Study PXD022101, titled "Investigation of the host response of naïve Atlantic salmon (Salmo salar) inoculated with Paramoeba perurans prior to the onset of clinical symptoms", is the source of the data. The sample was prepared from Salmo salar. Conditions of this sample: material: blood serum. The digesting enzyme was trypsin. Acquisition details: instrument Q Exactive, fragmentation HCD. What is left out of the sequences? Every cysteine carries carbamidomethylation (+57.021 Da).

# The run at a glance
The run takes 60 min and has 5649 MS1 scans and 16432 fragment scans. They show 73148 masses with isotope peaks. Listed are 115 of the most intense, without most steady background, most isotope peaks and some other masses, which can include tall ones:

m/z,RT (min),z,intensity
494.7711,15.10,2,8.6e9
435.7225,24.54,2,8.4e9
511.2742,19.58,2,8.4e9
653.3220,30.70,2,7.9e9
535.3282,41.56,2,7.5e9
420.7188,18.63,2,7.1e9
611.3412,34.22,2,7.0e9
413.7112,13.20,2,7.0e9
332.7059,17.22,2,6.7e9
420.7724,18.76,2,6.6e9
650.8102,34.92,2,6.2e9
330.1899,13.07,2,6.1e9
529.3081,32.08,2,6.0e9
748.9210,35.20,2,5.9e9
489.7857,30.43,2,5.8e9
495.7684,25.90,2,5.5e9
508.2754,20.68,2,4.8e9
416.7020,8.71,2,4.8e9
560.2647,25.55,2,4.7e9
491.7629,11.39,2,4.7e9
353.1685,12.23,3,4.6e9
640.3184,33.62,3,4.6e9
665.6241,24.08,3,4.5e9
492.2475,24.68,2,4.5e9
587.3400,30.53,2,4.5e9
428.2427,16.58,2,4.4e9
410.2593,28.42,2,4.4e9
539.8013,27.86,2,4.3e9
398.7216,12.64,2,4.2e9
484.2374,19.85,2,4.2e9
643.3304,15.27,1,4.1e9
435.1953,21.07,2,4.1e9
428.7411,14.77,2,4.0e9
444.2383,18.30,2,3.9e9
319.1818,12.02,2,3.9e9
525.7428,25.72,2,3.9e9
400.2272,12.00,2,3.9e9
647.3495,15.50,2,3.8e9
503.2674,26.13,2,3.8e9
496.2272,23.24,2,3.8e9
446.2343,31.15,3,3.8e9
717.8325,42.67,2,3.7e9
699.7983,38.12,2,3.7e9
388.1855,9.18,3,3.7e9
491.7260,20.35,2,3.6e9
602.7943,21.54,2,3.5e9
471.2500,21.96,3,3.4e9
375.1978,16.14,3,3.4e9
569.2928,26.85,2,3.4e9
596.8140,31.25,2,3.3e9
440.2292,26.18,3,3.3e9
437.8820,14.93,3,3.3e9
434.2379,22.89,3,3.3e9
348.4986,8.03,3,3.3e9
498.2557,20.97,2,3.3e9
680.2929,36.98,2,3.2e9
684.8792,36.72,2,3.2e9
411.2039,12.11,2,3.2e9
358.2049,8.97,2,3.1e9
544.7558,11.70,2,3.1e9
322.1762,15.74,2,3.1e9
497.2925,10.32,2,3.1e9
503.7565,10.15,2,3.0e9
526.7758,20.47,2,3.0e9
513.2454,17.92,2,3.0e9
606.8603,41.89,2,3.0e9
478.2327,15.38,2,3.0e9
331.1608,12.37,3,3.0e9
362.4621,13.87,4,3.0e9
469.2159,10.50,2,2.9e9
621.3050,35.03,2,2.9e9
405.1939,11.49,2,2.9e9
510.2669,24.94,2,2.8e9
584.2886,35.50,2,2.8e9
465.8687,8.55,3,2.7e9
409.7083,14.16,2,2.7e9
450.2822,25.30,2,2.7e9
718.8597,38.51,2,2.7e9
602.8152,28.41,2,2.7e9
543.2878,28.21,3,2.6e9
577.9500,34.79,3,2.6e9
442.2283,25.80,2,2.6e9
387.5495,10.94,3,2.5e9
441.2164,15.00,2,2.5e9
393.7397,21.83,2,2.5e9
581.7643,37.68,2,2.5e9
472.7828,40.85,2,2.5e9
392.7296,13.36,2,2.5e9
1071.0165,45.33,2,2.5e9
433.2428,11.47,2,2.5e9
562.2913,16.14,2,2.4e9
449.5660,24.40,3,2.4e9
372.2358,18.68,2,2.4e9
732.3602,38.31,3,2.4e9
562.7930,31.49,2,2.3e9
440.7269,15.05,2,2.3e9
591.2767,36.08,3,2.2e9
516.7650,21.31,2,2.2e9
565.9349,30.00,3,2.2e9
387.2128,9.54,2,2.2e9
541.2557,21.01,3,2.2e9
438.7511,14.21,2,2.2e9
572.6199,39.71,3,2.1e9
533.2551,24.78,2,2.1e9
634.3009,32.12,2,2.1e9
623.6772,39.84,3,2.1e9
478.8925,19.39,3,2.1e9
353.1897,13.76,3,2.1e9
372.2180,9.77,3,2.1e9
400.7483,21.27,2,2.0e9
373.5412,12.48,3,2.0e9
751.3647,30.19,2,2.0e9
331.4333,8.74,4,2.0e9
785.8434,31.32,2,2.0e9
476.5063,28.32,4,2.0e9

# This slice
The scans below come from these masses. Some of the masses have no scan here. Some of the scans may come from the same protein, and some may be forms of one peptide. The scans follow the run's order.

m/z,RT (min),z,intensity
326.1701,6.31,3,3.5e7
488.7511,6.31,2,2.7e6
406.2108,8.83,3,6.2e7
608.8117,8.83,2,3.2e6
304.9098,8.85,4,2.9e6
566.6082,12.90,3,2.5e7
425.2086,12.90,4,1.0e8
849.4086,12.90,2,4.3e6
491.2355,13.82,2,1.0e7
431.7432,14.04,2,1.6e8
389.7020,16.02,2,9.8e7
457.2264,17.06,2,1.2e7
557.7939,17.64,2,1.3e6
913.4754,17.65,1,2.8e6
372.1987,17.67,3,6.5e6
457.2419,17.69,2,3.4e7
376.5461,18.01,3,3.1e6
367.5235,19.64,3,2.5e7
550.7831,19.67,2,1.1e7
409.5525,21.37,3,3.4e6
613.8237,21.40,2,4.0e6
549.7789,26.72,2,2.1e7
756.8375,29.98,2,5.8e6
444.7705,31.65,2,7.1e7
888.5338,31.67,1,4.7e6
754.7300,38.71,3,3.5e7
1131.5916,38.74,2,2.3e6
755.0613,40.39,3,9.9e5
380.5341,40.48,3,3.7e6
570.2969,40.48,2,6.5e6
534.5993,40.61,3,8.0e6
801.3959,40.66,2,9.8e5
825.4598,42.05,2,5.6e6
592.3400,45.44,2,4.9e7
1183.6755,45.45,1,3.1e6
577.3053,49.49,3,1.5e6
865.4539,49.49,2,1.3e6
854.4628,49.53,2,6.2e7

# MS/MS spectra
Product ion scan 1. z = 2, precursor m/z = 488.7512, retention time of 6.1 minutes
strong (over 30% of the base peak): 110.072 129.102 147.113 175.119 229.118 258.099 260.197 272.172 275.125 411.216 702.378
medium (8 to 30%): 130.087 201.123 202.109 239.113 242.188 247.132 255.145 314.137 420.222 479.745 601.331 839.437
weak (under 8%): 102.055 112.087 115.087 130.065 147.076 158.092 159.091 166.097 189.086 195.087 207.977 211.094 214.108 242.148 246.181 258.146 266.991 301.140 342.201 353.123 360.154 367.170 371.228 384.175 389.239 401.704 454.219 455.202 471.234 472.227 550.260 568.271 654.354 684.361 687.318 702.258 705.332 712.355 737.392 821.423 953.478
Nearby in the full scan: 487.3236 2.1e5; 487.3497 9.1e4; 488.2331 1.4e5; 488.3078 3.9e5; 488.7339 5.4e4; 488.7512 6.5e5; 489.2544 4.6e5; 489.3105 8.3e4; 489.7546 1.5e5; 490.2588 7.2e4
Sequence: HHTSLEPR
Probability: 99%
Protein: Venom factor isoform X1 (LOC106592053, A0ABM3DZ83)
Peaks accounted for:
- imm. E, 102.055
- imm. H, 110.072
- imm. R-NH3, 112.087
- y1-NH3, 158.092
- y1, 175.119
- TS internal, 189.086
- SL internal, 201.123
- HT internal, 239.113
- a2, 247.132
- y2-NH3, 255.145
- y2, 272.172
- b2, 275.125
- y7-H2O++, 411.216
- y7++, 420.222
- p-H2O++, 479.745
- y5, 601.331
- y6-H2O, 684.361
- b6-H2O, 687.318
- y6, 702.378
- b6, 705.332
- y7-H2O, 821.423
- y7, 839.437

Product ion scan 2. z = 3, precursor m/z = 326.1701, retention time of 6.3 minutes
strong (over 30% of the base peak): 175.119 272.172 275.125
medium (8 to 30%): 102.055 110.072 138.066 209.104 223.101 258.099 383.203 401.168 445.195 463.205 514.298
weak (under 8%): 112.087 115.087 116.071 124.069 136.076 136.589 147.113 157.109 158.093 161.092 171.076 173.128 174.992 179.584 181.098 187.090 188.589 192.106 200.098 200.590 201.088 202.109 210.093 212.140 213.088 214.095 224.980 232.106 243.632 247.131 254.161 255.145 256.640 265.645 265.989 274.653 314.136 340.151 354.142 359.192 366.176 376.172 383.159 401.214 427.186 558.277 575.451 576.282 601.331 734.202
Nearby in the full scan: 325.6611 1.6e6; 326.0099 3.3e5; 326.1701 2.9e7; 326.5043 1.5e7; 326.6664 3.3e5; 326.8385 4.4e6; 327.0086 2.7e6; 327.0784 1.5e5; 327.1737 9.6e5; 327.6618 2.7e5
Same neutral mass as scan 1, in a different charge state and at about the same time. Recurring here: scan 1's b2, y1, y2 and y5.
Sequence: HHTSLEPR
Probability: 99%
Protein: Venom factor isoform X1 (LOC106592053, A0ABM3DZ83)
Peaks accounted for:
- imm. E, 102.055
- imm. H, 110.072
- imm. R-NH3, 112.087
- y2++, 136.589
- b2++, 138.066
- y1-H2O, 157.109
- y1-NH3, 158.093
- y1, 175.119
- b3-H2O++, 179.584
- b3++, 188.589
- y3-H2O++, 192.106
- b4-H2O++, 223.101
- b4++, 232.106
- a2, 247.131
- y2-H2O, 254.161
- y2-NH3, 255.145
- y2, 272.172
- b2, 275.125
- b3, 376.172
- y3-H2O, 383.203
- y3, 401.214
- b4-H2O, 445.195
- b4, 463.205
- y4, 514.298
- b5-H2O, 558.277
- y5, 601.331

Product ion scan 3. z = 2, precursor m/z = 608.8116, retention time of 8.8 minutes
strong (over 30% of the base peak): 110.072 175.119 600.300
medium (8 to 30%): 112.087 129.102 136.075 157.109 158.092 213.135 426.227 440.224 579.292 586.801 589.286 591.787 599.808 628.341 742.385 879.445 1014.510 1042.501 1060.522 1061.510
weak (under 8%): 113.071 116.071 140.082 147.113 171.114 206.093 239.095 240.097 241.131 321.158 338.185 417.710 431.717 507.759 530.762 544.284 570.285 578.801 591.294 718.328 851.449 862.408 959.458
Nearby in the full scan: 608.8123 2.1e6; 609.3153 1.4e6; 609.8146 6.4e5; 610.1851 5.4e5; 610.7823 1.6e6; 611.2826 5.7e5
Sequence: RTQLENHYR
Probability: 99%
Protein: Venom factor isoform X1 (LOC106592053, A0ABM3DZ83)
Peaks accounted for:
- imm. H, 110.072
- imm. R-NH3, 112.087
- imm. Y, 136.075
- y1-H2O, 157.109
- y1-NH3, 158.092
- y1, 175.119
- b2-NH3, 241.131
- y2-NH3, 321.158
- y2, 338.185
- b7-NH3++, 431.717
- b7++, 440.224
- y8++, 530.762
- y4, 589.286
- p-H2O++, 599.808
- p-NH3++, 600.300
- b5, 628.341
- y5, 718.328
- b6, 742.385
- a7, 851.449
- b7-NH3, 862.408
- b7, 879.445
- y7, 959.458
- a8, 1014.510
- b8, 1042.501
- y8, 1060.522

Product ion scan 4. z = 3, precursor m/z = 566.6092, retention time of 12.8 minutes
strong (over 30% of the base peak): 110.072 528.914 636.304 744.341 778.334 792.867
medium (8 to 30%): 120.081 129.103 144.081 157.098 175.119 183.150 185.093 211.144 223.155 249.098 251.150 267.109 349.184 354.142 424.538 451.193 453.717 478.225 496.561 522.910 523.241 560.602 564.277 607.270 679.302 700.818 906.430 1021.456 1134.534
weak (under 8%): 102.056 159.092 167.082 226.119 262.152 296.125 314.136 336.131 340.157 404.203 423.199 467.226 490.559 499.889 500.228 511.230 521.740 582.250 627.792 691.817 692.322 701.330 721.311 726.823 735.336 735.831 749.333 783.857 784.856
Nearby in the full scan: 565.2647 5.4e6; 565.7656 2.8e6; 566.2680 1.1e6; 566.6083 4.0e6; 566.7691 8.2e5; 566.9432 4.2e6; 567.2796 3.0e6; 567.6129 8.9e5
Sequence: LPSEHLDKGNEESSR
Probability: 99%
Protein: Venom factor isoform X1 (LOC106592053, A0ABM3DZ83)
Peaks accounted for:
- imm. E, 102.056
- imm. H, 110.072
- PS-CO internal, 157.098
- PS-H2O internal, 167.082
- y1, 175.119
- a2, 183.150
- PS internal, 185.093
- b2, 211.144
- HL-CO internal, 223.155
- EH-H2O internal, 249.098
- HL internal, 251.150
- y2, 262.152
- EH internal, 267.109
- PSE-H2O internal, 296.125
- PSE internal, 314.136
- SEH-H2O internal, 336.131
- y3, 349.184
- SEH internal, 354.142
- PSEH internal, 451.193
- y8++, 453.717
- SEHL internal, 467.226
- y4, 478.225
- y13+++, 496.561
- y9++, 511.230
- y14+++, 528.914
- p-H2O+++, 560.602
- b5, 564.277
- y5, 607.270
- y11-NH3++, 627.792
- y11++, 636.304
- PSEHLD internal, 679.302
- y12-H2O++, 691.817
- y12-H2O++ iso1, 692.322
- y12++, 700.818
- y6, 721.311
- y13-H2O++, 735.336
- y13-NH3++, 735.831
- y13++, 744.341
- y7, 778.334
- y14-H2O++, 783.857
- y14++, 792.867
- y8, 906.430
- y9, 1021.456
- y10, 1134.534

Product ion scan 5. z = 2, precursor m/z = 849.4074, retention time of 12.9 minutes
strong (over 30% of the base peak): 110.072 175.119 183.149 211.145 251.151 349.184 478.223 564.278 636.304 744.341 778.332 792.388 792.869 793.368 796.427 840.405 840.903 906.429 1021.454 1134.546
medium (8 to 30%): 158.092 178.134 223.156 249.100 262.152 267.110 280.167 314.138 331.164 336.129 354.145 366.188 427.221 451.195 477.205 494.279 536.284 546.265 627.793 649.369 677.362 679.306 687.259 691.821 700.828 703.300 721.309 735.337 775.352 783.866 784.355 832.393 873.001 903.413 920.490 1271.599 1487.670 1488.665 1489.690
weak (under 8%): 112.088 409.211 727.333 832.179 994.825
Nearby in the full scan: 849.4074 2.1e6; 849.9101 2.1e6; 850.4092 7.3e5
Same neutral mass as scan 4, in a different charge state and at about the same time. Shared peaks include scan 4's y7, y8, y9, y10, y11++, y12++, y13++ and y14++.
Sequence: LPSEHLDKGNEESSR
Probability: 99%
Protein: Venom factor isoform X1 (LOC106592053, A0ABM3DZ83)
Peaks accounted for:
- imm. H, 110.072
- imm. R-NH3, 112.088
- y1-NH3, 158.092
- y1, 175.119
- a2, 183.149
- b2, 211.145
- HL-CO internal, 223.156
- EH-H2O internal, 249.100
- HL internal, 251.151
- y2, 262.152
- EH internal, 267.110
- b3-H2O, 280.167
- y3, 349.184
- b4-H2O, 409.211
- b4, 427.221
- PSEH internal, 451.195
- y4, 478.223
- a5, 536.284
- b5-H2O, 546.265
- b5, 564.278
- y11-NH3++, 627.793
- y11++, 636.304
- a6, 649.369
- b6, 677.362
- PSEHLD internal, 679.306
- y12-H2O++, 691.821
- y12++, 700.828
- y6-H2O, 703.300
- y6, 721.309
- y13-H2O++, 735.337
- y13++, 744.341
- y7, 778.332
- y14-H2O++, 783.866
- y14-NH3++, 784.355
- b7, 792.388
- y14++, 792.869
- y14++ iso1, 793.368
- p-H2O++, 840.405
- p-NH3++, 840.903
- y8, 906.429
- b8, 920.490
- y9, 1021.454
- y10, 1134.546
- y11, 1271.599
- y13, 1487.670
- y13 iso1, 1488.665

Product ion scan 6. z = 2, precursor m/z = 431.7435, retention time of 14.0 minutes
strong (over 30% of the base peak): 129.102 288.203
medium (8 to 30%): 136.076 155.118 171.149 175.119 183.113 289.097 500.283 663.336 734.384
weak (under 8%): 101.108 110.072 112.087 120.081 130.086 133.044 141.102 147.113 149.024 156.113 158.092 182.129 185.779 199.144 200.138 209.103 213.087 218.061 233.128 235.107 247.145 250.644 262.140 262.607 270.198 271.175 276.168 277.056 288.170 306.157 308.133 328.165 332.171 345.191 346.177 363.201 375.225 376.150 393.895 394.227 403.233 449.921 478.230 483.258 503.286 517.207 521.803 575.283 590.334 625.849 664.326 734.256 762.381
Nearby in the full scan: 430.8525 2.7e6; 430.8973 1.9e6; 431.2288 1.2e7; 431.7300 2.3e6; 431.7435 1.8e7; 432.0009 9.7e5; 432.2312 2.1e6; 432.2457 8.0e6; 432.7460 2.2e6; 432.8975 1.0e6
Sequence: KAYPDLR
Probability: 99%
Protein: Venom factor isoform X1 (LOC106592053, A0ABM3DZ83)
Peaks accounted for:
- a1, 101.108
- imm. R-NH3, 112.087
- imm. Y, 136.076
- y1-NH3, 158.092
- y1, 175.119
- b2-H2O, 182.129
- b2-NH3, 183.113
- b2, 200.138
- PD internal, 213.087
- AY internal, 235.107
- y4++, 250.644
- y2-NH3, 271.175
- y2, 288.203
- y5++, 332.171
- b3-H2O, 345.191
- b3-NH3, 346.177
- b3, 363.201
- YPD internal, 376.150
- y3, 403.233
- y4-NH3, 483.258
- y4, 500.283
- b5, 575.283
- y5, 663.336
- y6, 734.384

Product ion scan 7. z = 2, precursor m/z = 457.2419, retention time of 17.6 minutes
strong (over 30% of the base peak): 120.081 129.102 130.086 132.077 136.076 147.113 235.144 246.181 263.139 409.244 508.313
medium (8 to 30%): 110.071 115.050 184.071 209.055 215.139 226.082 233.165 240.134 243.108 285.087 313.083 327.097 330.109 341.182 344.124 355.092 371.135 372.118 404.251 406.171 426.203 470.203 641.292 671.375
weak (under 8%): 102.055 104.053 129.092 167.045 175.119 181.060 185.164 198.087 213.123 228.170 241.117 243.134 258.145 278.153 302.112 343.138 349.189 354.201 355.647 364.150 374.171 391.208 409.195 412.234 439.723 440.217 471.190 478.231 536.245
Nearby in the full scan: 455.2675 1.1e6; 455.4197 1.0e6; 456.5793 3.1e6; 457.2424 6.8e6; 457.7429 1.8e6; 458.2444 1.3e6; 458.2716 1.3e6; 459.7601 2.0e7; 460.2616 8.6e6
Sequence: NQYVYVK
Probability: 99%
Protein: Venom factor isoform X1 (LOC106592053, A0ABM3DZ83)
Peaks accounted for:
- y1-H2O, 129.102
- y1-NH3, 130.086
- imm. Y, 136.076
- y1, 147.113
- b2-NH3, 226.082
- y2-H2O, 228.170
- b2, 243.108
- y2, 246.181
- b3, 406.171
- y3, 409.244
- YVY internal, 426.203
- y4, 508.313
- y5, 671.375

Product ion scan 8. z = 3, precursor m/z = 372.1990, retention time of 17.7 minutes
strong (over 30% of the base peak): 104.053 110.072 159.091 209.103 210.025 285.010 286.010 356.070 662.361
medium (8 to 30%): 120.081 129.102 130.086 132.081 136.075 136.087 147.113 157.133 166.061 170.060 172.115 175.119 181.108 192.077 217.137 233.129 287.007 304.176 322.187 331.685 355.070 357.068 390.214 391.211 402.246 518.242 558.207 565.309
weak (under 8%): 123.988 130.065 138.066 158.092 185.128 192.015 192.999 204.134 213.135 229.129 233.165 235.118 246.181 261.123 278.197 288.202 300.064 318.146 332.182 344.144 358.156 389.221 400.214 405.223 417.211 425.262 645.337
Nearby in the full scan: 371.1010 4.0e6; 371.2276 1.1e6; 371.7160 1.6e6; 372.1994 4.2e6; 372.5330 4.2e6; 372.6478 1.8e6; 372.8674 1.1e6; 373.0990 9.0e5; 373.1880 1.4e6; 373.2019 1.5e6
Sequence: MLAHPYGVAR
Probability: 99%
Protein: Alpha-amylase (LOC100136478, A0ABM3EGJ1)
Peaks accounted for:
- imm. M, 104.053
- imm. H, 110.072
- imm. Y, 136.075
- y1-NH3, 158.092
- y1, 175.119
- a2, 217.137
- y2-NH3, 229.129
- PYG internal, 318.146
- LAH internal, 322.187
- y6++, 331.685
- y7++, 400.214
- y4, 402.246
- PYGV internal, 417.211
- y5, 565.309
- y6-NH3, 645.337
- y6, 662.361

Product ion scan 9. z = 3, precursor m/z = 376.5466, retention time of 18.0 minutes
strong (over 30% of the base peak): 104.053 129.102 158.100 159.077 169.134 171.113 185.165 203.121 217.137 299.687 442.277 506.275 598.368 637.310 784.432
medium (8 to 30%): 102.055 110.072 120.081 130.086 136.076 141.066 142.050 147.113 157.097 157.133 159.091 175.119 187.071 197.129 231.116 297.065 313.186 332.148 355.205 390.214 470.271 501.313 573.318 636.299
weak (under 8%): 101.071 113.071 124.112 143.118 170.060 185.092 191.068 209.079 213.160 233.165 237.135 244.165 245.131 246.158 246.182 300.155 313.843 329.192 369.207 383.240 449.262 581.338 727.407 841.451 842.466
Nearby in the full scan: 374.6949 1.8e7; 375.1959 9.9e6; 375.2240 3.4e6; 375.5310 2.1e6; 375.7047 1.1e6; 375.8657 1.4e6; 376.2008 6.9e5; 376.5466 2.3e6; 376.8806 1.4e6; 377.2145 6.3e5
Sequence: MVIGEPTRPK
Probability: 99%
Protein: Prosaposin (LOC106585263, A0A1S3PGL1)
Peaks accounted for:
- imm. E, 102.055
- imm. M, 104.053
- y1-H2O, 129.102
- y1-NH3, 130.086
- y1, 147.113
- a2, 203.121
- b2, 231.116
- y2, 244.165
- y5++, 299.687
- IGE internal, 300.155
- y6-H2O++, 355.205
- y3-NH3, 383.240
- y8++, 449.262
- y4, 501.313
- y5-NH3, 581.338
- y5, 598.368
- y6, 727.407
- y7, 784.432

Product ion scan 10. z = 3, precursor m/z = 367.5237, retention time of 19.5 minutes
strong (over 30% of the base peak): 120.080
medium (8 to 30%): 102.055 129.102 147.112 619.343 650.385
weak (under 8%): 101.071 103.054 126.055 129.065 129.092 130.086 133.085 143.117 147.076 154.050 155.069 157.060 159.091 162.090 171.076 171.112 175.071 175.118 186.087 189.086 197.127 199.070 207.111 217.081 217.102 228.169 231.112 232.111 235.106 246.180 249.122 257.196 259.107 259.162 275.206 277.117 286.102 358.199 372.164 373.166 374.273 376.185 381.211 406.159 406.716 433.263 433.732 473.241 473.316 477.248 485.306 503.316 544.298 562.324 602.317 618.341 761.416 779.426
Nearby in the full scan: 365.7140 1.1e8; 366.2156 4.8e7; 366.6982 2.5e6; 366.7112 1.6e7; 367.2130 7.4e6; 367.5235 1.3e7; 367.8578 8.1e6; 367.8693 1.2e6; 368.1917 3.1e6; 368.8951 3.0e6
Sequence: FSSEFEVKK
Probability: 99%
Protein: Venom factor isoform X1 (LOC106592053, A0ABM3DZ83)
Peaks accounted for:
- imm. E, 102.055
- imm. F, 120.080
- y1-H2O, 129.102
- y1-NH3, 130.086
- SS-CO internal, 147.076
- y1, 147.112
- SS-H2O internal, 157.060
- SS internal, 175.071
- SE-CO internal, 189.086
- SE-H2O internal, 199.070
- a2, 207.111
- SE internal, 217.081
- VK internal, 228.169
- b2, 235.106
- EF-CO internal, 249.122
- y2-H2O, 257.196
- EF-H2O internal, 259.107
- y2, 275.206
- EF internal, 277.117
- y3, 374.273
- FEV internal, 376.185
- y6-H2O++, 381.211
- EFE internal, 406.159
- y7++, 433.732
- y8++, 477.248
- y4-H2O, 485.306
- y4, 503.316
- y5, 650.385
- y6-H2O, 761.416
- y6, 779.426

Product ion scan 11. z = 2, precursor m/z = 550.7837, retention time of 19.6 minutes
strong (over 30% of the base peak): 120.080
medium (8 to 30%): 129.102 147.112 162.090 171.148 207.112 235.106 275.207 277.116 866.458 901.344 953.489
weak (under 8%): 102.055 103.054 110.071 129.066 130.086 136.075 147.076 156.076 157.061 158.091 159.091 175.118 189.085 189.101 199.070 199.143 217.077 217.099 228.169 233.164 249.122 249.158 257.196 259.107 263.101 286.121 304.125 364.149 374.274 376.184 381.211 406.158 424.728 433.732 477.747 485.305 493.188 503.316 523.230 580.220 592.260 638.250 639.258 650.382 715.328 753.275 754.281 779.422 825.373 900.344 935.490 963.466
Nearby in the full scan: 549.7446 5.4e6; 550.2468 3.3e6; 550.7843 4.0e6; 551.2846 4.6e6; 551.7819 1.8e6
Same neutral mass as scan 10, in a different charge state and at about the same time. Shared peaks include that scan's b2, y1, y2, y3, y4, y5, y6 and y7++.
Sequence: FSSEFEVKK
Probability: 99%
Protein: Venom factor isoform X1 (LOC106592053, A0ABM3DZ83)
Peaks accounted for:
- imm. E, 102.055
- imm. F, 120.080
- y1-H2O, 129.102
- y1-NH3, 130.086
- y1, 147.112
- a2, 207.112
- VK internal, 228.169
- b2, 235.106
- EF-CO internal, 249.122
- y2-H2O, 257.196
- EF-H2O internal, 259.107
- y2, 275.207
- EF internal, 277.116
- b3-H2O, 304.125
- SEF internal, 364.149
- y3, 374.274
- FEV internal, 376.184
- y6-H2O++, 381.211
- EFE internal, 406.158
- y7-H2O++, 424.728
- y7++, 433.732
- y4-H2O, 485.305
- SEFE internal, 493.188
- y4, 503.316
- y5, 650.382
- y6, 779.422
- y7, 866.458
- y8, 953.489
Probably mixed in: VVFDDCTSR [z=2] - y1 175.118, b2 199.143, y4 523.230, y5 638.250, y6 753.275, y7 900.344

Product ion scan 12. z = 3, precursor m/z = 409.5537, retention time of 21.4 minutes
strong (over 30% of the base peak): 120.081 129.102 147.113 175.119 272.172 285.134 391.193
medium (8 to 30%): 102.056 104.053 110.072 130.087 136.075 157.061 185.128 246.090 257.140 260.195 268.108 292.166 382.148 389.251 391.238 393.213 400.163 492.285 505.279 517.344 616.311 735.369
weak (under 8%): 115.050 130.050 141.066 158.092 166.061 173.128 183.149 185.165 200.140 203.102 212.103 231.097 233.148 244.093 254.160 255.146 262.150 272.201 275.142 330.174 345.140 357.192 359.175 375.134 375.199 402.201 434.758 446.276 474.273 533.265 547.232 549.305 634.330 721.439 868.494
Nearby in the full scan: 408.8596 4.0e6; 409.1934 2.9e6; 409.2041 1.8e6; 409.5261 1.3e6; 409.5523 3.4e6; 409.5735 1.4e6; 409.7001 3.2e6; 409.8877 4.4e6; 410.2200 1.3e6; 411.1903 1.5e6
Sequence: KYTVTENMLK
Probability: 99%
Protein: Flavin reductase (BLVRB, B5XFB2)
Peaks accounted for:
- imm. E, 102.056
- imm. M, 104.053
- y1-H2O, 129.102
- y1-NH3, 130.087
- imm. Y, 136.075
- y1, 147.113
- y2, 260.195
- b2-NH3, 275.142
- b2, 292.166
- TEN internal, 345.140
- NML internal, 359.175
- ENM internal, 375.134
- b3-H2O, 375.199
- y3, 391.238
- b3, 393.213
- b4-H2O, 474.273
- b4, 492.285
- y4, 505.279
- y5-H2O, 616.311
- y5, 634.330
- y6, 735.369

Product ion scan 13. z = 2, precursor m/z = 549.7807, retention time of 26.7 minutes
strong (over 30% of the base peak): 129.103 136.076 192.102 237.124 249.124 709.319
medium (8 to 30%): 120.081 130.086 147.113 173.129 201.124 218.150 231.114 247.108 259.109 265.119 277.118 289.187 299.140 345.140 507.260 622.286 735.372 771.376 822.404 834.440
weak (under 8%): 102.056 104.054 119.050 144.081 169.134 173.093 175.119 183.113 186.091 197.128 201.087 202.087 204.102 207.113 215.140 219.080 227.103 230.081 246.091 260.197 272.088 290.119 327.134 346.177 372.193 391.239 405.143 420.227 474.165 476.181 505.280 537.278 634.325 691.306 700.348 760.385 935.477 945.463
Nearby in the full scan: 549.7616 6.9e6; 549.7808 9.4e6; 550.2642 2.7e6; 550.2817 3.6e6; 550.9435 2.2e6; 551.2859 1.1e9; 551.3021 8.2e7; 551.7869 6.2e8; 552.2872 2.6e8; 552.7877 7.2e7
Against scan 12, the neutral mass is about 128.09 Da lighter. Shared peaks include that scan's y1, y2, y3, y4, y5 and y6. Shifted by that mass: scan 12's b3 to 265.119 (b2 here).
Sequence: YTVTENMLK
Probability: 99%
Protein: Flavin reductase (BLVRB, B5XFB2)
Peaks accounted for:
- imm. E, 102.056
- imm. M, 104.054
- y1-H2O, 129.103
- y1-NH3, 130.086
- imm. Y, 136.076
- y1, 147.113
- a2, 237.124
- b2-H2O, 247.108
- y2, 260.197
- b2, 265.119
- TEN internal, 345.140
- b3-H2O, 346.177
- y3, 391.239
- TENM internal, 476.181
- y4, 505.280
- y5, 634.325
- y6, 735.372
- y7, 834.440
Probably mixed in: EFLSDSMAAK [z=2] - y2 218.150, b2 277.118, y3 289.187, y4 420.227, y5 507.260, y6 622.286, y7 709.319, y8 822.404

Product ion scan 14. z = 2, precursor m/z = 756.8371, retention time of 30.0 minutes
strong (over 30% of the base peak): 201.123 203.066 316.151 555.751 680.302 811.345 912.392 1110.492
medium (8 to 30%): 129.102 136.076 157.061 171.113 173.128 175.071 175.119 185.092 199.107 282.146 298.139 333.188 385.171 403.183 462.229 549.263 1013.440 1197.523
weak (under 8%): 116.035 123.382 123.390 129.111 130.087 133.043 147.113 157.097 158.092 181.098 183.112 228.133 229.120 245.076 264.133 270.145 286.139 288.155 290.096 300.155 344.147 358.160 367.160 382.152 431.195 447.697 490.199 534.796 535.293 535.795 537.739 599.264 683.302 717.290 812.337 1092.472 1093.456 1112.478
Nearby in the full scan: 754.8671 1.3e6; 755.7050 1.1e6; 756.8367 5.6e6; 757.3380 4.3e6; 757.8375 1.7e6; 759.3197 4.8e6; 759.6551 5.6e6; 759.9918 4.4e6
Sequence: SDLSPTTMMSEGTR
Probability: 99%
Protein: Flavin reductase (BLVRB, B5XFB2)
Peaks accounted for:
- SP-CO internal, 157.097
- y1-NH3, 158.092
- PT-CO internal, 171.113
- LS-CO internal, 173.128
- a2, 175.071
- y1, 175.119
- PT-H2O internal, 181.098
- LS-H2O internal, 183.112
- SP internal, 185.092
- PT internal, 199.107
- LS internal, 201.123
- b2, 203.066
- DL internal, 229.120
- PTT-H2O internal, 282.146
- SPT internal, 286.139
- a3, 288.155
- b3-H2O, 298.139
- PTT internal, 300.155
- b3, 316.151
- y3, 333.188
- b4-H2O, 385.171
- b4, 403.183
- PTTM internal, 431.195
- y8-H2O++, 447.697
- y4, 462.229
- y5, 549.263
- y10++, 555.751
- y11++, 599.264
- y6, 680.302
- y7, 811.345
- y8, 912.392
- y9, 1013.440
- y10-NH3, 1093.456
- y10, 1110.492
- y11, 1197.523

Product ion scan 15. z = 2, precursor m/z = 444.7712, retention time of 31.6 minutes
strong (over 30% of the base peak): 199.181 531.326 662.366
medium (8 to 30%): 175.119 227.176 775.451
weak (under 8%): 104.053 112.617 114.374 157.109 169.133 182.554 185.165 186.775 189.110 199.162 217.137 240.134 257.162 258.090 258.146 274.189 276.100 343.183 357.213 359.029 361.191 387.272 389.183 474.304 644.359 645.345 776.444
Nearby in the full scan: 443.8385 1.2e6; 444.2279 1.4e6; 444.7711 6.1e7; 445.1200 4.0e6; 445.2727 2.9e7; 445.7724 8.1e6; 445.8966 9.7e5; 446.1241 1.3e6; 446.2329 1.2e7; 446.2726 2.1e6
Sequence: ILMGSLVR
Probability: 99%
Protein: Protein LEG1 homolog (LOC106571352, A0A1S3M9N9)
Peaks accounted for:
- imm. M, 104.053
- y1-H2O, 157.109
- y1, 175.119
- a2, 199.181
- b2, 227.176
- GSL-H2O internal, 240.134
- y2-NH3, 257.162
- MGS-H2O internal, 258.090
- GSL internal, 258.146
- y2, 274.189
- MGS internal, 276.100
- GSLV internal, 357.213
- y3, 387.272
- LMGS internal, 389.183
- y4, 474.304
- y5, 531.326
- y6-H2O, 644.359
- y6-NH3, 645.345
- y6, 662.366
- y7, 775.451

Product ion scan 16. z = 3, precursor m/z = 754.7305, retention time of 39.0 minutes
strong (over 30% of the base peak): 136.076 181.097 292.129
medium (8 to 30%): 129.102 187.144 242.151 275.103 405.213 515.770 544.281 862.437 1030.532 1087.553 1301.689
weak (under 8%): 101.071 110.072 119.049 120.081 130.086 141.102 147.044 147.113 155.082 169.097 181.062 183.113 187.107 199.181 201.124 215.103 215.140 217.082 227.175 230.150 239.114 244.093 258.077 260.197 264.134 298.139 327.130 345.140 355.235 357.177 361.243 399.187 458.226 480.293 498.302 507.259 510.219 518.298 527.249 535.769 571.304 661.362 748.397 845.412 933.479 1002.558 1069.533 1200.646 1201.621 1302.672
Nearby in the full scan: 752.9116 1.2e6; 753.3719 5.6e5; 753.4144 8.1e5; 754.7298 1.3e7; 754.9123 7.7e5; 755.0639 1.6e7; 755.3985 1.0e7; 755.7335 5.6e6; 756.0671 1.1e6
Sequence: YQLLQDTVTLGPANSYHTLK
Probability: 99%
Protein: Venom factor isoform X1 (LOC106592053, A0ABM3DZ83)
Peaks accounted for:
- imm. Q, 101.071
- imm. H, 110.072
- y1-H2O, 129.102
- y1-NH3, 130.086
- imm. Y, 136.076
- PA-CO internal, 141.102
- y1, 147.113
- GP internal, 155.082
- PA internal, 169.097
- TV-H2O internal, 183.113
- TL-CO internal, 187.144
- LL-CO internal, 199.181
- TV internal, 201.124
- TL internal, 215.140
- DT internal, 217.082
- LL internal, 227.175
- HT internal, 239.114
- QL internal, 242.151
- QD internal, 244.093
- y2, 260.197
- a2, 264.134
- b2-NH3, 275.103
- b2, 292.129
- QDT-H2O internal, 327.130
- QDT internal, 345.140
- QLL internal, 355.235
- LQD internal, 357.177
- y3, 361.243
- b3, 405.213
- LQDT internal, 458.226
- y4-H2O, 480.293
- y4, 498.302
- y9-NH3++, 507.259
- y9++, 515.770
- b4, 518.298
- y10-NH3++, 535.769
- y10++, 544.281
- y5, 661.362
- y6, 748.397
- b7-NH3, 845.412
- b7, 862.437
- y8, 933.479
- y9, 1030.532
- y10-H2O, 1069.533
- y10, 1087.553
- y11, 1200.646
- y12, 1301.689

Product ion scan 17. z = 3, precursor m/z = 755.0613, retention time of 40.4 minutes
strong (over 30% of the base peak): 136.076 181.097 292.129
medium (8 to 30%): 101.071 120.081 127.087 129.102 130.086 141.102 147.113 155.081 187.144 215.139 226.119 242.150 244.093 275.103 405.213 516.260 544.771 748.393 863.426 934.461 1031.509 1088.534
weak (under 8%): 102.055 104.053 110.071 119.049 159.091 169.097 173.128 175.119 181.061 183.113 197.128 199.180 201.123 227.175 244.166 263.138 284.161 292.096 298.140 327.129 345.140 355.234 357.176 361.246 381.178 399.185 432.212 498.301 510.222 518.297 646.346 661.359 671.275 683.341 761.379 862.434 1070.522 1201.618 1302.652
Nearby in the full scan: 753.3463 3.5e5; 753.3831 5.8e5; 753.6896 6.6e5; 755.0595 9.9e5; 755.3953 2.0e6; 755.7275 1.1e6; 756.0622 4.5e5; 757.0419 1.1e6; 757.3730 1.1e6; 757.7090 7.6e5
Relative to scan 16, the neutral mass is about 0.99 Da heavier. Shared peaks include that scan's b3, b4, b7, y1, y3, y4, y5 and y6. Shifted by that mass, divided by the ion's charge: that scan's y8 to 934.461, y9 to 1031.509, y9++ to 516.260, y10 to 1088.534, y10++ to 544.771.
Sequence: YQLLQDTVTLGPAN[+0.9840]SYHTLK
Probability: 99%
Protein: Venom factor isoform X1 (LOC106592053, A0ABM3DZ83)
Peaks accounted for:
- imm. Q, 101.071
- imm. H, 110.071
- GP-CO internal, 127.087
- y1-H2O, 129.102
- y1-NH3, 130.086
- imm. Y, 136.076
- PA-CO internal, 141.102
- y1, 147.113
- GP internal, 155.081
- PA internal, 169.097
- TV-CO internal, 173.128
- TV-H2O internal, 183.113
- TL-CO internal, 187.144
- TL-H2O internal, 197.128
- LL-CO internal, 199.180
- TV internal, 201.123
- TL internal, 215.139
- GPA internal, 226.119
- LL internal, 227.175
- QL internal, 242.150
- QD internal, 244.093
- b2-NH3, 275.103
- b2, 292.129
- QDT-H2O internal, 327.129
- QDT internal, 345.140
- QLL internal, 355.234
- LQD internal, 357.176
- y3, 361.246
- b3, 405.213
- y7++, 432.212
- y4, 498.301
- y9++, 516.260
- b4, 518.297
- y10++, 544.771
- b5, 646.346
- y5, 661.359
- PAN[+0.9840]SYH internal, 671.275
- y6, 748.393
- b6, 761.379
- b7, 862.434
- y7, 863.426
- y8, 934.461
- y9, 1031.509
- y10-H2O, 1070.522
- y10, 1088.534
- y11, 1201.618
- y12, 1302.652

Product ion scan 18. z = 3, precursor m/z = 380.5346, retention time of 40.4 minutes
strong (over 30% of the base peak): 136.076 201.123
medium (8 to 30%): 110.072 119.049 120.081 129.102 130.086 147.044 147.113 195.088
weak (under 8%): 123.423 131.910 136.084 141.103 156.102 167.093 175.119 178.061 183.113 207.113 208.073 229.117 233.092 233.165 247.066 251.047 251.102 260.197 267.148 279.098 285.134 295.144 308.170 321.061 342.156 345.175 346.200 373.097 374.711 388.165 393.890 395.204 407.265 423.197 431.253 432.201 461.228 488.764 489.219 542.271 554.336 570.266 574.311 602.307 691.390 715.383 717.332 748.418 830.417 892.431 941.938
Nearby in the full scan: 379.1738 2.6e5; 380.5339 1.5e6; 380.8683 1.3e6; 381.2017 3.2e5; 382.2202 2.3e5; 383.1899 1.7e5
Sequence: YDLGHFFIK
Probability: 99%
Protein: Flavin reductase (BLVRB, B5XFB2)
Peaks accounted for:
- imm. H, 110.072
- imm. F, 120.081
- y1-H2O, 129.102
- y1-NH3, 130.086
- imm. Y, 136.076
- y1, 147.113
- GH-CO internal, 167.093
- GH internal, 195.088
- DL-CO internal, 201.123
- DL internal, 229.117
- a2, 251.102
- y2, 260.197
- FF-CO internal, 267.148
- b2, 279.098
- HF internal, 285.134
- FF internal, 295.144
- LGH internal, 308.170
- GHF internal, 342.156
- y5++, 346.200
- y6++, 374.711
- y3, 407.265
- DLGH internal, 423.197
- y7++, 431.253
- HFF internal, 432.201
- y8++, 488.764
- y4, 554.336
- y5, 691.390
- y6, 748.418

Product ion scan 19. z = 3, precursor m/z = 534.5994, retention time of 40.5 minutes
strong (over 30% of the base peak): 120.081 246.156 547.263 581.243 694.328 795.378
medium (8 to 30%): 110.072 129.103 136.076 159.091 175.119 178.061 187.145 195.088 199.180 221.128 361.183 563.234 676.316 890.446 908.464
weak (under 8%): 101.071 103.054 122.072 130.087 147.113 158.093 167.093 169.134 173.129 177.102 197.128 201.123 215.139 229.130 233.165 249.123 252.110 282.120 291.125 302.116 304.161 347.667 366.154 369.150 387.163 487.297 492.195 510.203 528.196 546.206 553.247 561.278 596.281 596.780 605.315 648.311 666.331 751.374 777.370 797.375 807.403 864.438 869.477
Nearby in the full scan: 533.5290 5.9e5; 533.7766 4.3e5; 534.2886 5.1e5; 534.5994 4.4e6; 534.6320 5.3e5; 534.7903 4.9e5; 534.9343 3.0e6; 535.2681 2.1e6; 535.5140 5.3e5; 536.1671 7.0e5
Sequence: GHGGGGSAILTFWDAR
Probability: 99%
Protein: Alpha-amylase (LOC100136478, A0ABM3EGJ1)
Peaks accounted for:
- imm. H, 110.072
- imm. F, 120.081
- y1-NH3, 158.093
- imm. W, 159.091
- a2, 167.093
- y1, 175.119
- LT-CO internal, 187.145
- b2, 195.088
- LT-H2O internal, 197.128
- LT internal, 215.139
- TF-CO internal, 221.128
- y2-NH3, 229.130
- y2, 246.156
- TF internal, 249.123
- b3, 252.110
- b8-H2O++, 282.120
- b8++, 291.125
- WD internal, 302.116
- b9++, 347.667
- y3, 361.183
- b5, 366.154
- b7-H2O, 492.195
- b7, 510.203
- y4, 547.263
- a8, 553.247
- b8-H2O, 563.234
- b8, 581.243
- a9, 666.331
- b9-H2O, 676.316
- b9, 694.328
- y6-H2O, 777.370
- y6, 795.378
- b11-H2O, 890.446
- b11, 908.464

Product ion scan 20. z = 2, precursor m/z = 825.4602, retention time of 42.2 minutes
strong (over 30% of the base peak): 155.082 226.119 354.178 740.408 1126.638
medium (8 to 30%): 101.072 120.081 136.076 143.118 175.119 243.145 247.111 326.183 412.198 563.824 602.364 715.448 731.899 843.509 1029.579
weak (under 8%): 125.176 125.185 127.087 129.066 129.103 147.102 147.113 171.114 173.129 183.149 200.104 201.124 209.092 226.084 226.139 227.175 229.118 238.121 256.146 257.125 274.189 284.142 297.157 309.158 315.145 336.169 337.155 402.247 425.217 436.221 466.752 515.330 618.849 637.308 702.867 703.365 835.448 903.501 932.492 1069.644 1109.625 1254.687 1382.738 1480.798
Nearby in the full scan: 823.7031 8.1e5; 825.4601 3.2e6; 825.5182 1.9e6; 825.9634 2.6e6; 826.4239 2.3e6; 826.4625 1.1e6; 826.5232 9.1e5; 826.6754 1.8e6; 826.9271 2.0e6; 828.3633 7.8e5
Sequence: no reliable match

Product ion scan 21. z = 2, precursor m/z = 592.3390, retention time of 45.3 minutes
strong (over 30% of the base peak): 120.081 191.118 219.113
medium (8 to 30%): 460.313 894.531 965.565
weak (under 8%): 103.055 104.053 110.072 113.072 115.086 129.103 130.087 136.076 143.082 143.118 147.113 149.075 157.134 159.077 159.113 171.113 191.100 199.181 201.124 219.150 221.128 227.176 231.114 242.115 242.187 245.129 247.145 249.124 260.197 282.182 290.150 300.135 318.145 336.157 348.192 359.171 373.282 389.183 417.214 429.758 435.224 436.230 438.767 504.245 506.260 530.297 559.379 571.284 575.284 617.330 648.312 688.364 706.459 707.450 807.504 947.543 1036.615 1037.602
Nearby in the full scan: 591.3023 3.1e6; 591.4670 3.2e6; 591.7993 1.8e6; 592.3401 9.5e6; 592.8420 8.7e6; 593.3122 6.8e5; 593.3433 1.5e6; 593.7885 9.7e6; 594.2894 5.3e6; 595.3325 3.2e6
Sequence: FAASTFVSILK
Probability: 99%
Protein: Protein LEG1 homolog (LOC106571352, A0A1S3M9N9)
Peaks accounted for:
- AA-CO internal, 115.086
- imm. F, 120.081
- y1-H2O, 129.103
- y1-NH3, 130.087
- AA internal, 143.082
- y1, 147.113
- AS internal, 159.077
- a2, 191.118
- IL-CO internal, 199.181
- SI internal, 201.124
- b2, 219.113
- FV-CO internal, 219.150
- TF-CO internal, 221.128
- IL internal, 227.176
- TF-H2O internal, 231.114
- y2-H2O, 242.187
- FV internal, 247.145
- TF internal, 249.124
- y2, 260.197
- b3, 290.150
- STF-H2O internal, 318.145
- STF internal, 336.157
- TFV internal, 348.192
- b4-H2O, 359.171
- y3, 373.282
- STFV internal, 435.224
- y8-H2O++, 438.767
- y4, 460.313
- y5, 559.379
- y7, 807.504
- y8, 894.531
- y9, 965.565
- y10, 1036.615

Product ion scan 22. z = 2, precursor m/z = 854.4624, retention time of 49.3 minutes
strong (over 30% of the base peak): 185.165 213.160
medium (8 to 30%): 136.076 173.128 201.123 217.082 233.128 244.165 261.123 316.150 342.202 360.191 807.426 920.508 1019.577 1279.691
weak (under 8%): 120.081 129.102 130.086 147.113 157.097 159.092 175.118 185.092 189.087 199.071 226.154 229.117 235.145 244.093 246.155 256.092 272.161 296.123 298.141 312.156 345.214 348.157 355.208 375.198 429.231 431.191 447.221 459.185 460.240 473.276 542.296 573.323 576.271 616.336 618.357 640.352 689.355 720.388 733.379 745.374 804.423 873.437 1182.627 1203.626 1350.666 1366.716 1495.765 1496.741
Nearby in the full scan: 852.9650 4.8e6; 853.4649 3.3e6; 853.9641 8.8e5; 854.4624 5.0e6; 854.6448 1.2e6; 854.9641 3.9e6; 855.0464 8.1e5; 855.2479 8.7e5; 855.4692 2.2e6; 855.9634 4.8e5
Sequence: IVESPYVLSFIDTPK
Probability: 99%
Protein: Venom factor isoform X1 (LOC106592053, A0ABM3DZ83)
Peaks accounted for:
- imm. F, 120.081
- y1-H2O, 129.102
- y1-NH3, 130.086
- imm. Y, 136.076
- y1, 147.113
- SP-CO internal, 157.097
- LS-CO internal, 173.128
- SP internal, 185.092
- a2, 185.165
- ES-CO internal, 189.087
- ES-H2O internal, 199.071
- LS internal, 201.123
- b2, 213.160
- ES internal, 217.082
- y2-H2O, 226.154
- VE internal, 229.117
- PY-CO internal, 233.128
- y2, 244.165
- PY internal, 261.123
- VES-H2O internal, 298.141
- VES internal, 316.150
- b3, 342.202
- y3, 345.214
- SPY internal, 348.157
- PYV internal, 360.191
- b4, 429.231
- SPYV internal, 447.221
- y4, 460.240
- PYVL internal, 473.276
- y5, 573.323
- y11++, 640.352
- b6, 689.355
- y6, 720.388
- y7, 807.426
- y8, 920.508
- y9, 1019.577
- y11, 1279.691
- y12, 1366.716
- y13, 1495.765

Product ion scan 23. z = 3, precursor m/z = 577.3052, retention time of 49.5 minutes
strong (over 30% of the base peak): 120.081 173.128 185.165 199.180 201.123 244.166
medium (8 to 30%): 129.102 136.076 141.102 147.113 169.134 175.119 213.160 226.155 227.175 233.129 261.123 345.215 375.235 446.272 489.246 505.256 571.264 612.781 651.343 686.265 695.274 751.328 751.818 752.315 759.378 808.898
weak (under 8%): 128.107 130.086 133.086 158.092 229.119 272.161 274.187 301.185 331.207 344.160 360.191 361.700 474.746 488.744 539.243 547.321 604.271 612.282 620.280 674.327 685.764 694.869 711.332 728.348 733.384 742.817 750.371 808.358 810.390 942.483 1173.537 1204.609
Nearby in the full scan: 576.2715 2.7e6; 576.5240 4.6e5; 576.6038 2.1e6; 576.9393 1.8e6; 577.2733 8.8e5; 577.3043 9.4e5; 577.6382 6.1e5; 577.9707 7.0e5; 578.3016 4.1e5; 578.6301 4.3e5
Relative to scan 22, this peptide measures about 21.98 Da heavier. Shared peaks include that scan's b2, y1, y2 and y3. Moved by the same mass, divided by the ion's charge: scan 22's y8 to 942.483, y11++ to 651.343.
Sequence: IVESPYVLSFIDTPK and a sodium ion in place of a proton (+21.982 Da), position not fixed by the fragments
Probability: 90%
Protein: Venom factor isoform X1 (LOC106592053, A0ABM3DZ83)
Peaks accounted for:
- imm. F, 120.081
- y1-H2O, 129.102
- y1-NH3, 130.086
- imm. Y, 136.076
- y1, 147.113
- a2, 185.165
- b2, 213.160
- y2-H2O, 226.155
- y2, 244.166
- y3, 345.215
- PYV internal, 360.191
- y11++, 651.343
- y12++, 694.869
- y13-H2O++, 750.371
- y13++, 759.378
- y14++, 808.898
- y8, 942.483
- y10, 1204.609

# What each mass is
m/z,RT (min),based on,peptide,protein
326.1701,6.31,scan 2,HHTSLEPR,Venom factor isoform X1 (A0ABM3DZ83)
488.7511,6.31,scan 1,HHTSLEPR,Venom factor isoform X1 (A0ABM3DZ83)
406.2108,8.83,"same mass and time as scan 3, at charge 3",RTQLENHYR,Venom factor isoform X1 (A0ABM3DZ83)
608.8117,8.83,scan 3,RTQLENHYR,Venom factor isoform X1 (A0ABM3DZ83)
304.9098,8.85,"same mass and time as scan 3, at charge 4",RTQLENHYR,Venom factor isoform X1 (A0ABM3DZ83)
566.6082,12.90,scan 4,LPSEHLDKGNEESSR,Venom factor isoform X1 (A0ABM3DZ83)
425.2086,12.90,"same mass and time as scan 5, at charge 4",LPSEHLDKGNEESSR,Venom factor isoform X1 (A0ABM3DZ83)
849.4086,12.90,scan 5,LPSEHLDKGNEESSR,Venom factor isoform X1 (A0ABM3DZ83)
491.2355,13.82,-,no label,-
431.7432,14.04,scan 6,KAYPDLR,Venom factor isoform X1 (A0ABM3DZ83)
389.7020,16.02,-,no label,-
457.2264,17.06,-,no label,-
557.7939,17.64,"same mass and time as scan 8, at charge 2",MLAHPYGVAR,Alpha-amylase (A0ABM3EGJ1)
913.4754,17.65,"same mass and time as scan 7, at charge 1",NQYVYVK,Venom factor isoform X1 (A0ABM3DZ83)
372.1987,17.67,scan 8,MLAHPYGVAR,Alpha-amylase (A0ABM3EGJ1)
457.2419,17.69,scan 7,NQYVYVK,Venom factor isoform X1 (A0ABM3DZ83)
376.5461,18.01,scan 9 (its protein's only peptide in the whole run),MVIGEPTRPK,Prosaposin (A0A1S3PGL1) (rests on one peptide)
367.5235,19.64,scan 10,FSSEFEVKK,Venom factor isoform X1 (A0ABM3DZ83)
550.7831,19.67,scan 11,FSSEFEVKK,Venom factor isoform X1 (A0ABM3DZ83)
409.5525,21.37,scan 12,KYTVTENMLK,BLVRB
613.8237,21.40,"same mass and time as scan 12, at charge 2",KYTVTENMLK,BLVRB
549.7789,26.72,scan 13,YTVTENMLK,BLVRB
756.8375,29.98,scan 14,SDLSPTTMMSEGTR,BLVRB
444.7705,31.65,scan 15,ILMGSLVR,Protein LEG1 homolog (A0A1S3M9N9)
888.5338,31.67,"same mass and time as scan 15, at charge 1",ILMGSLVR,Protein LEG1 homolog (A0A1S3M9N9)
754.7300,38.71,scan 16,YQLLQDTVTLGPANSYHTLK,Venom factor isoform X1 (A0ABM3DZ83)
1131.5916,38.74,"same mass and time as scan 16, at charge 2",YQLLQDTVTLGPANSYHTLK,Venom factor isoform X1 (A0ABM3DZ83)
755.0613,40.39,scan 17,YQLLQDTVTLGPAN[+0.9840]SYHTLK,Venom factor isoform X1 (A0ABM3DZ83)
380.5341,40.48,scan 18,YDLGHFFIK,BLVRB
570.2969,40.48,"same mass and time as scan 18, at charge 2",YDLGHFFIK,BLVRB
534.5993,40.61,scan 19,GHGGGGSAILTFWDAR,Alpha-amylase (A0ABM3EGJ1)
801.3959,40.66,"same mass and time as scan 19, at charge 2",GHGGGGSAILTFWDAR,Alpha-amylase (A0ABM3EGJ1)
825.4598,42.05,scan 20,no label,-
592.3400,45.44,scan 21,FAASTFVSILK,Protein LEG1 homolog (A0A1S3M9N9)
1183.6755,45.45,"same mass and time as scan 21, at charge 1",FAASTFVSILK,Protein LEG1 homolog (A0A1S3M9N9)
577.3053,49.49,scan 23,"IVESPYVLSFIDTPK and a sodium ion in place of a proton (+21.982 Da), position not fixed by the fragments",Venom factor isoform X1 (A0ABM3DZ83)
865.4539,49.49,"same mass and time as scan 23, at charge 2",IVESPYVLSFIDTPK + a sodium ion in place of a proton (+21.982 Da) (site open),Venom factor isoform X1 (A0ABM3DZ83)
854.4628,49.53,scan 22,IVESPYVLSFIDTPK,Venom factor isoform X1 (A0ABM3DZ83)

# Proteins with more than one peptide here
- Scans 1, 2, 3, 4, 5, 6, 7, 10, 11, 16, 17, 22 and 23: 8 peptides of Venom factor isoform X1 (LOC106592053, A0ABM3DZ83). These scans cover residues 60-67, 109-128, 132-153, 262-270, 350-356, 387-401 and 715-723 of its 1774 residues.
- Scans 8 and 19: 2 peptides of Alpha-amylase (LOC100136478, A0ABM3EGJ1). These scans cover residues 320-335 and 344-353 of its 506 residues.
- Scans 12, 13, 14 and 18: 4 peptides of Flavin reductase (BLVRB, B5XFB2). These scans cover residues 80-93, 164-173 and 180-188 of its 207 residues.
- Scans 15 and 21: 2 peptides of Protein LEG1 homolog (LOC106571352, A0A1S3M9N9). These scans cover residues 307-314 and 342-352 of its 358 residues.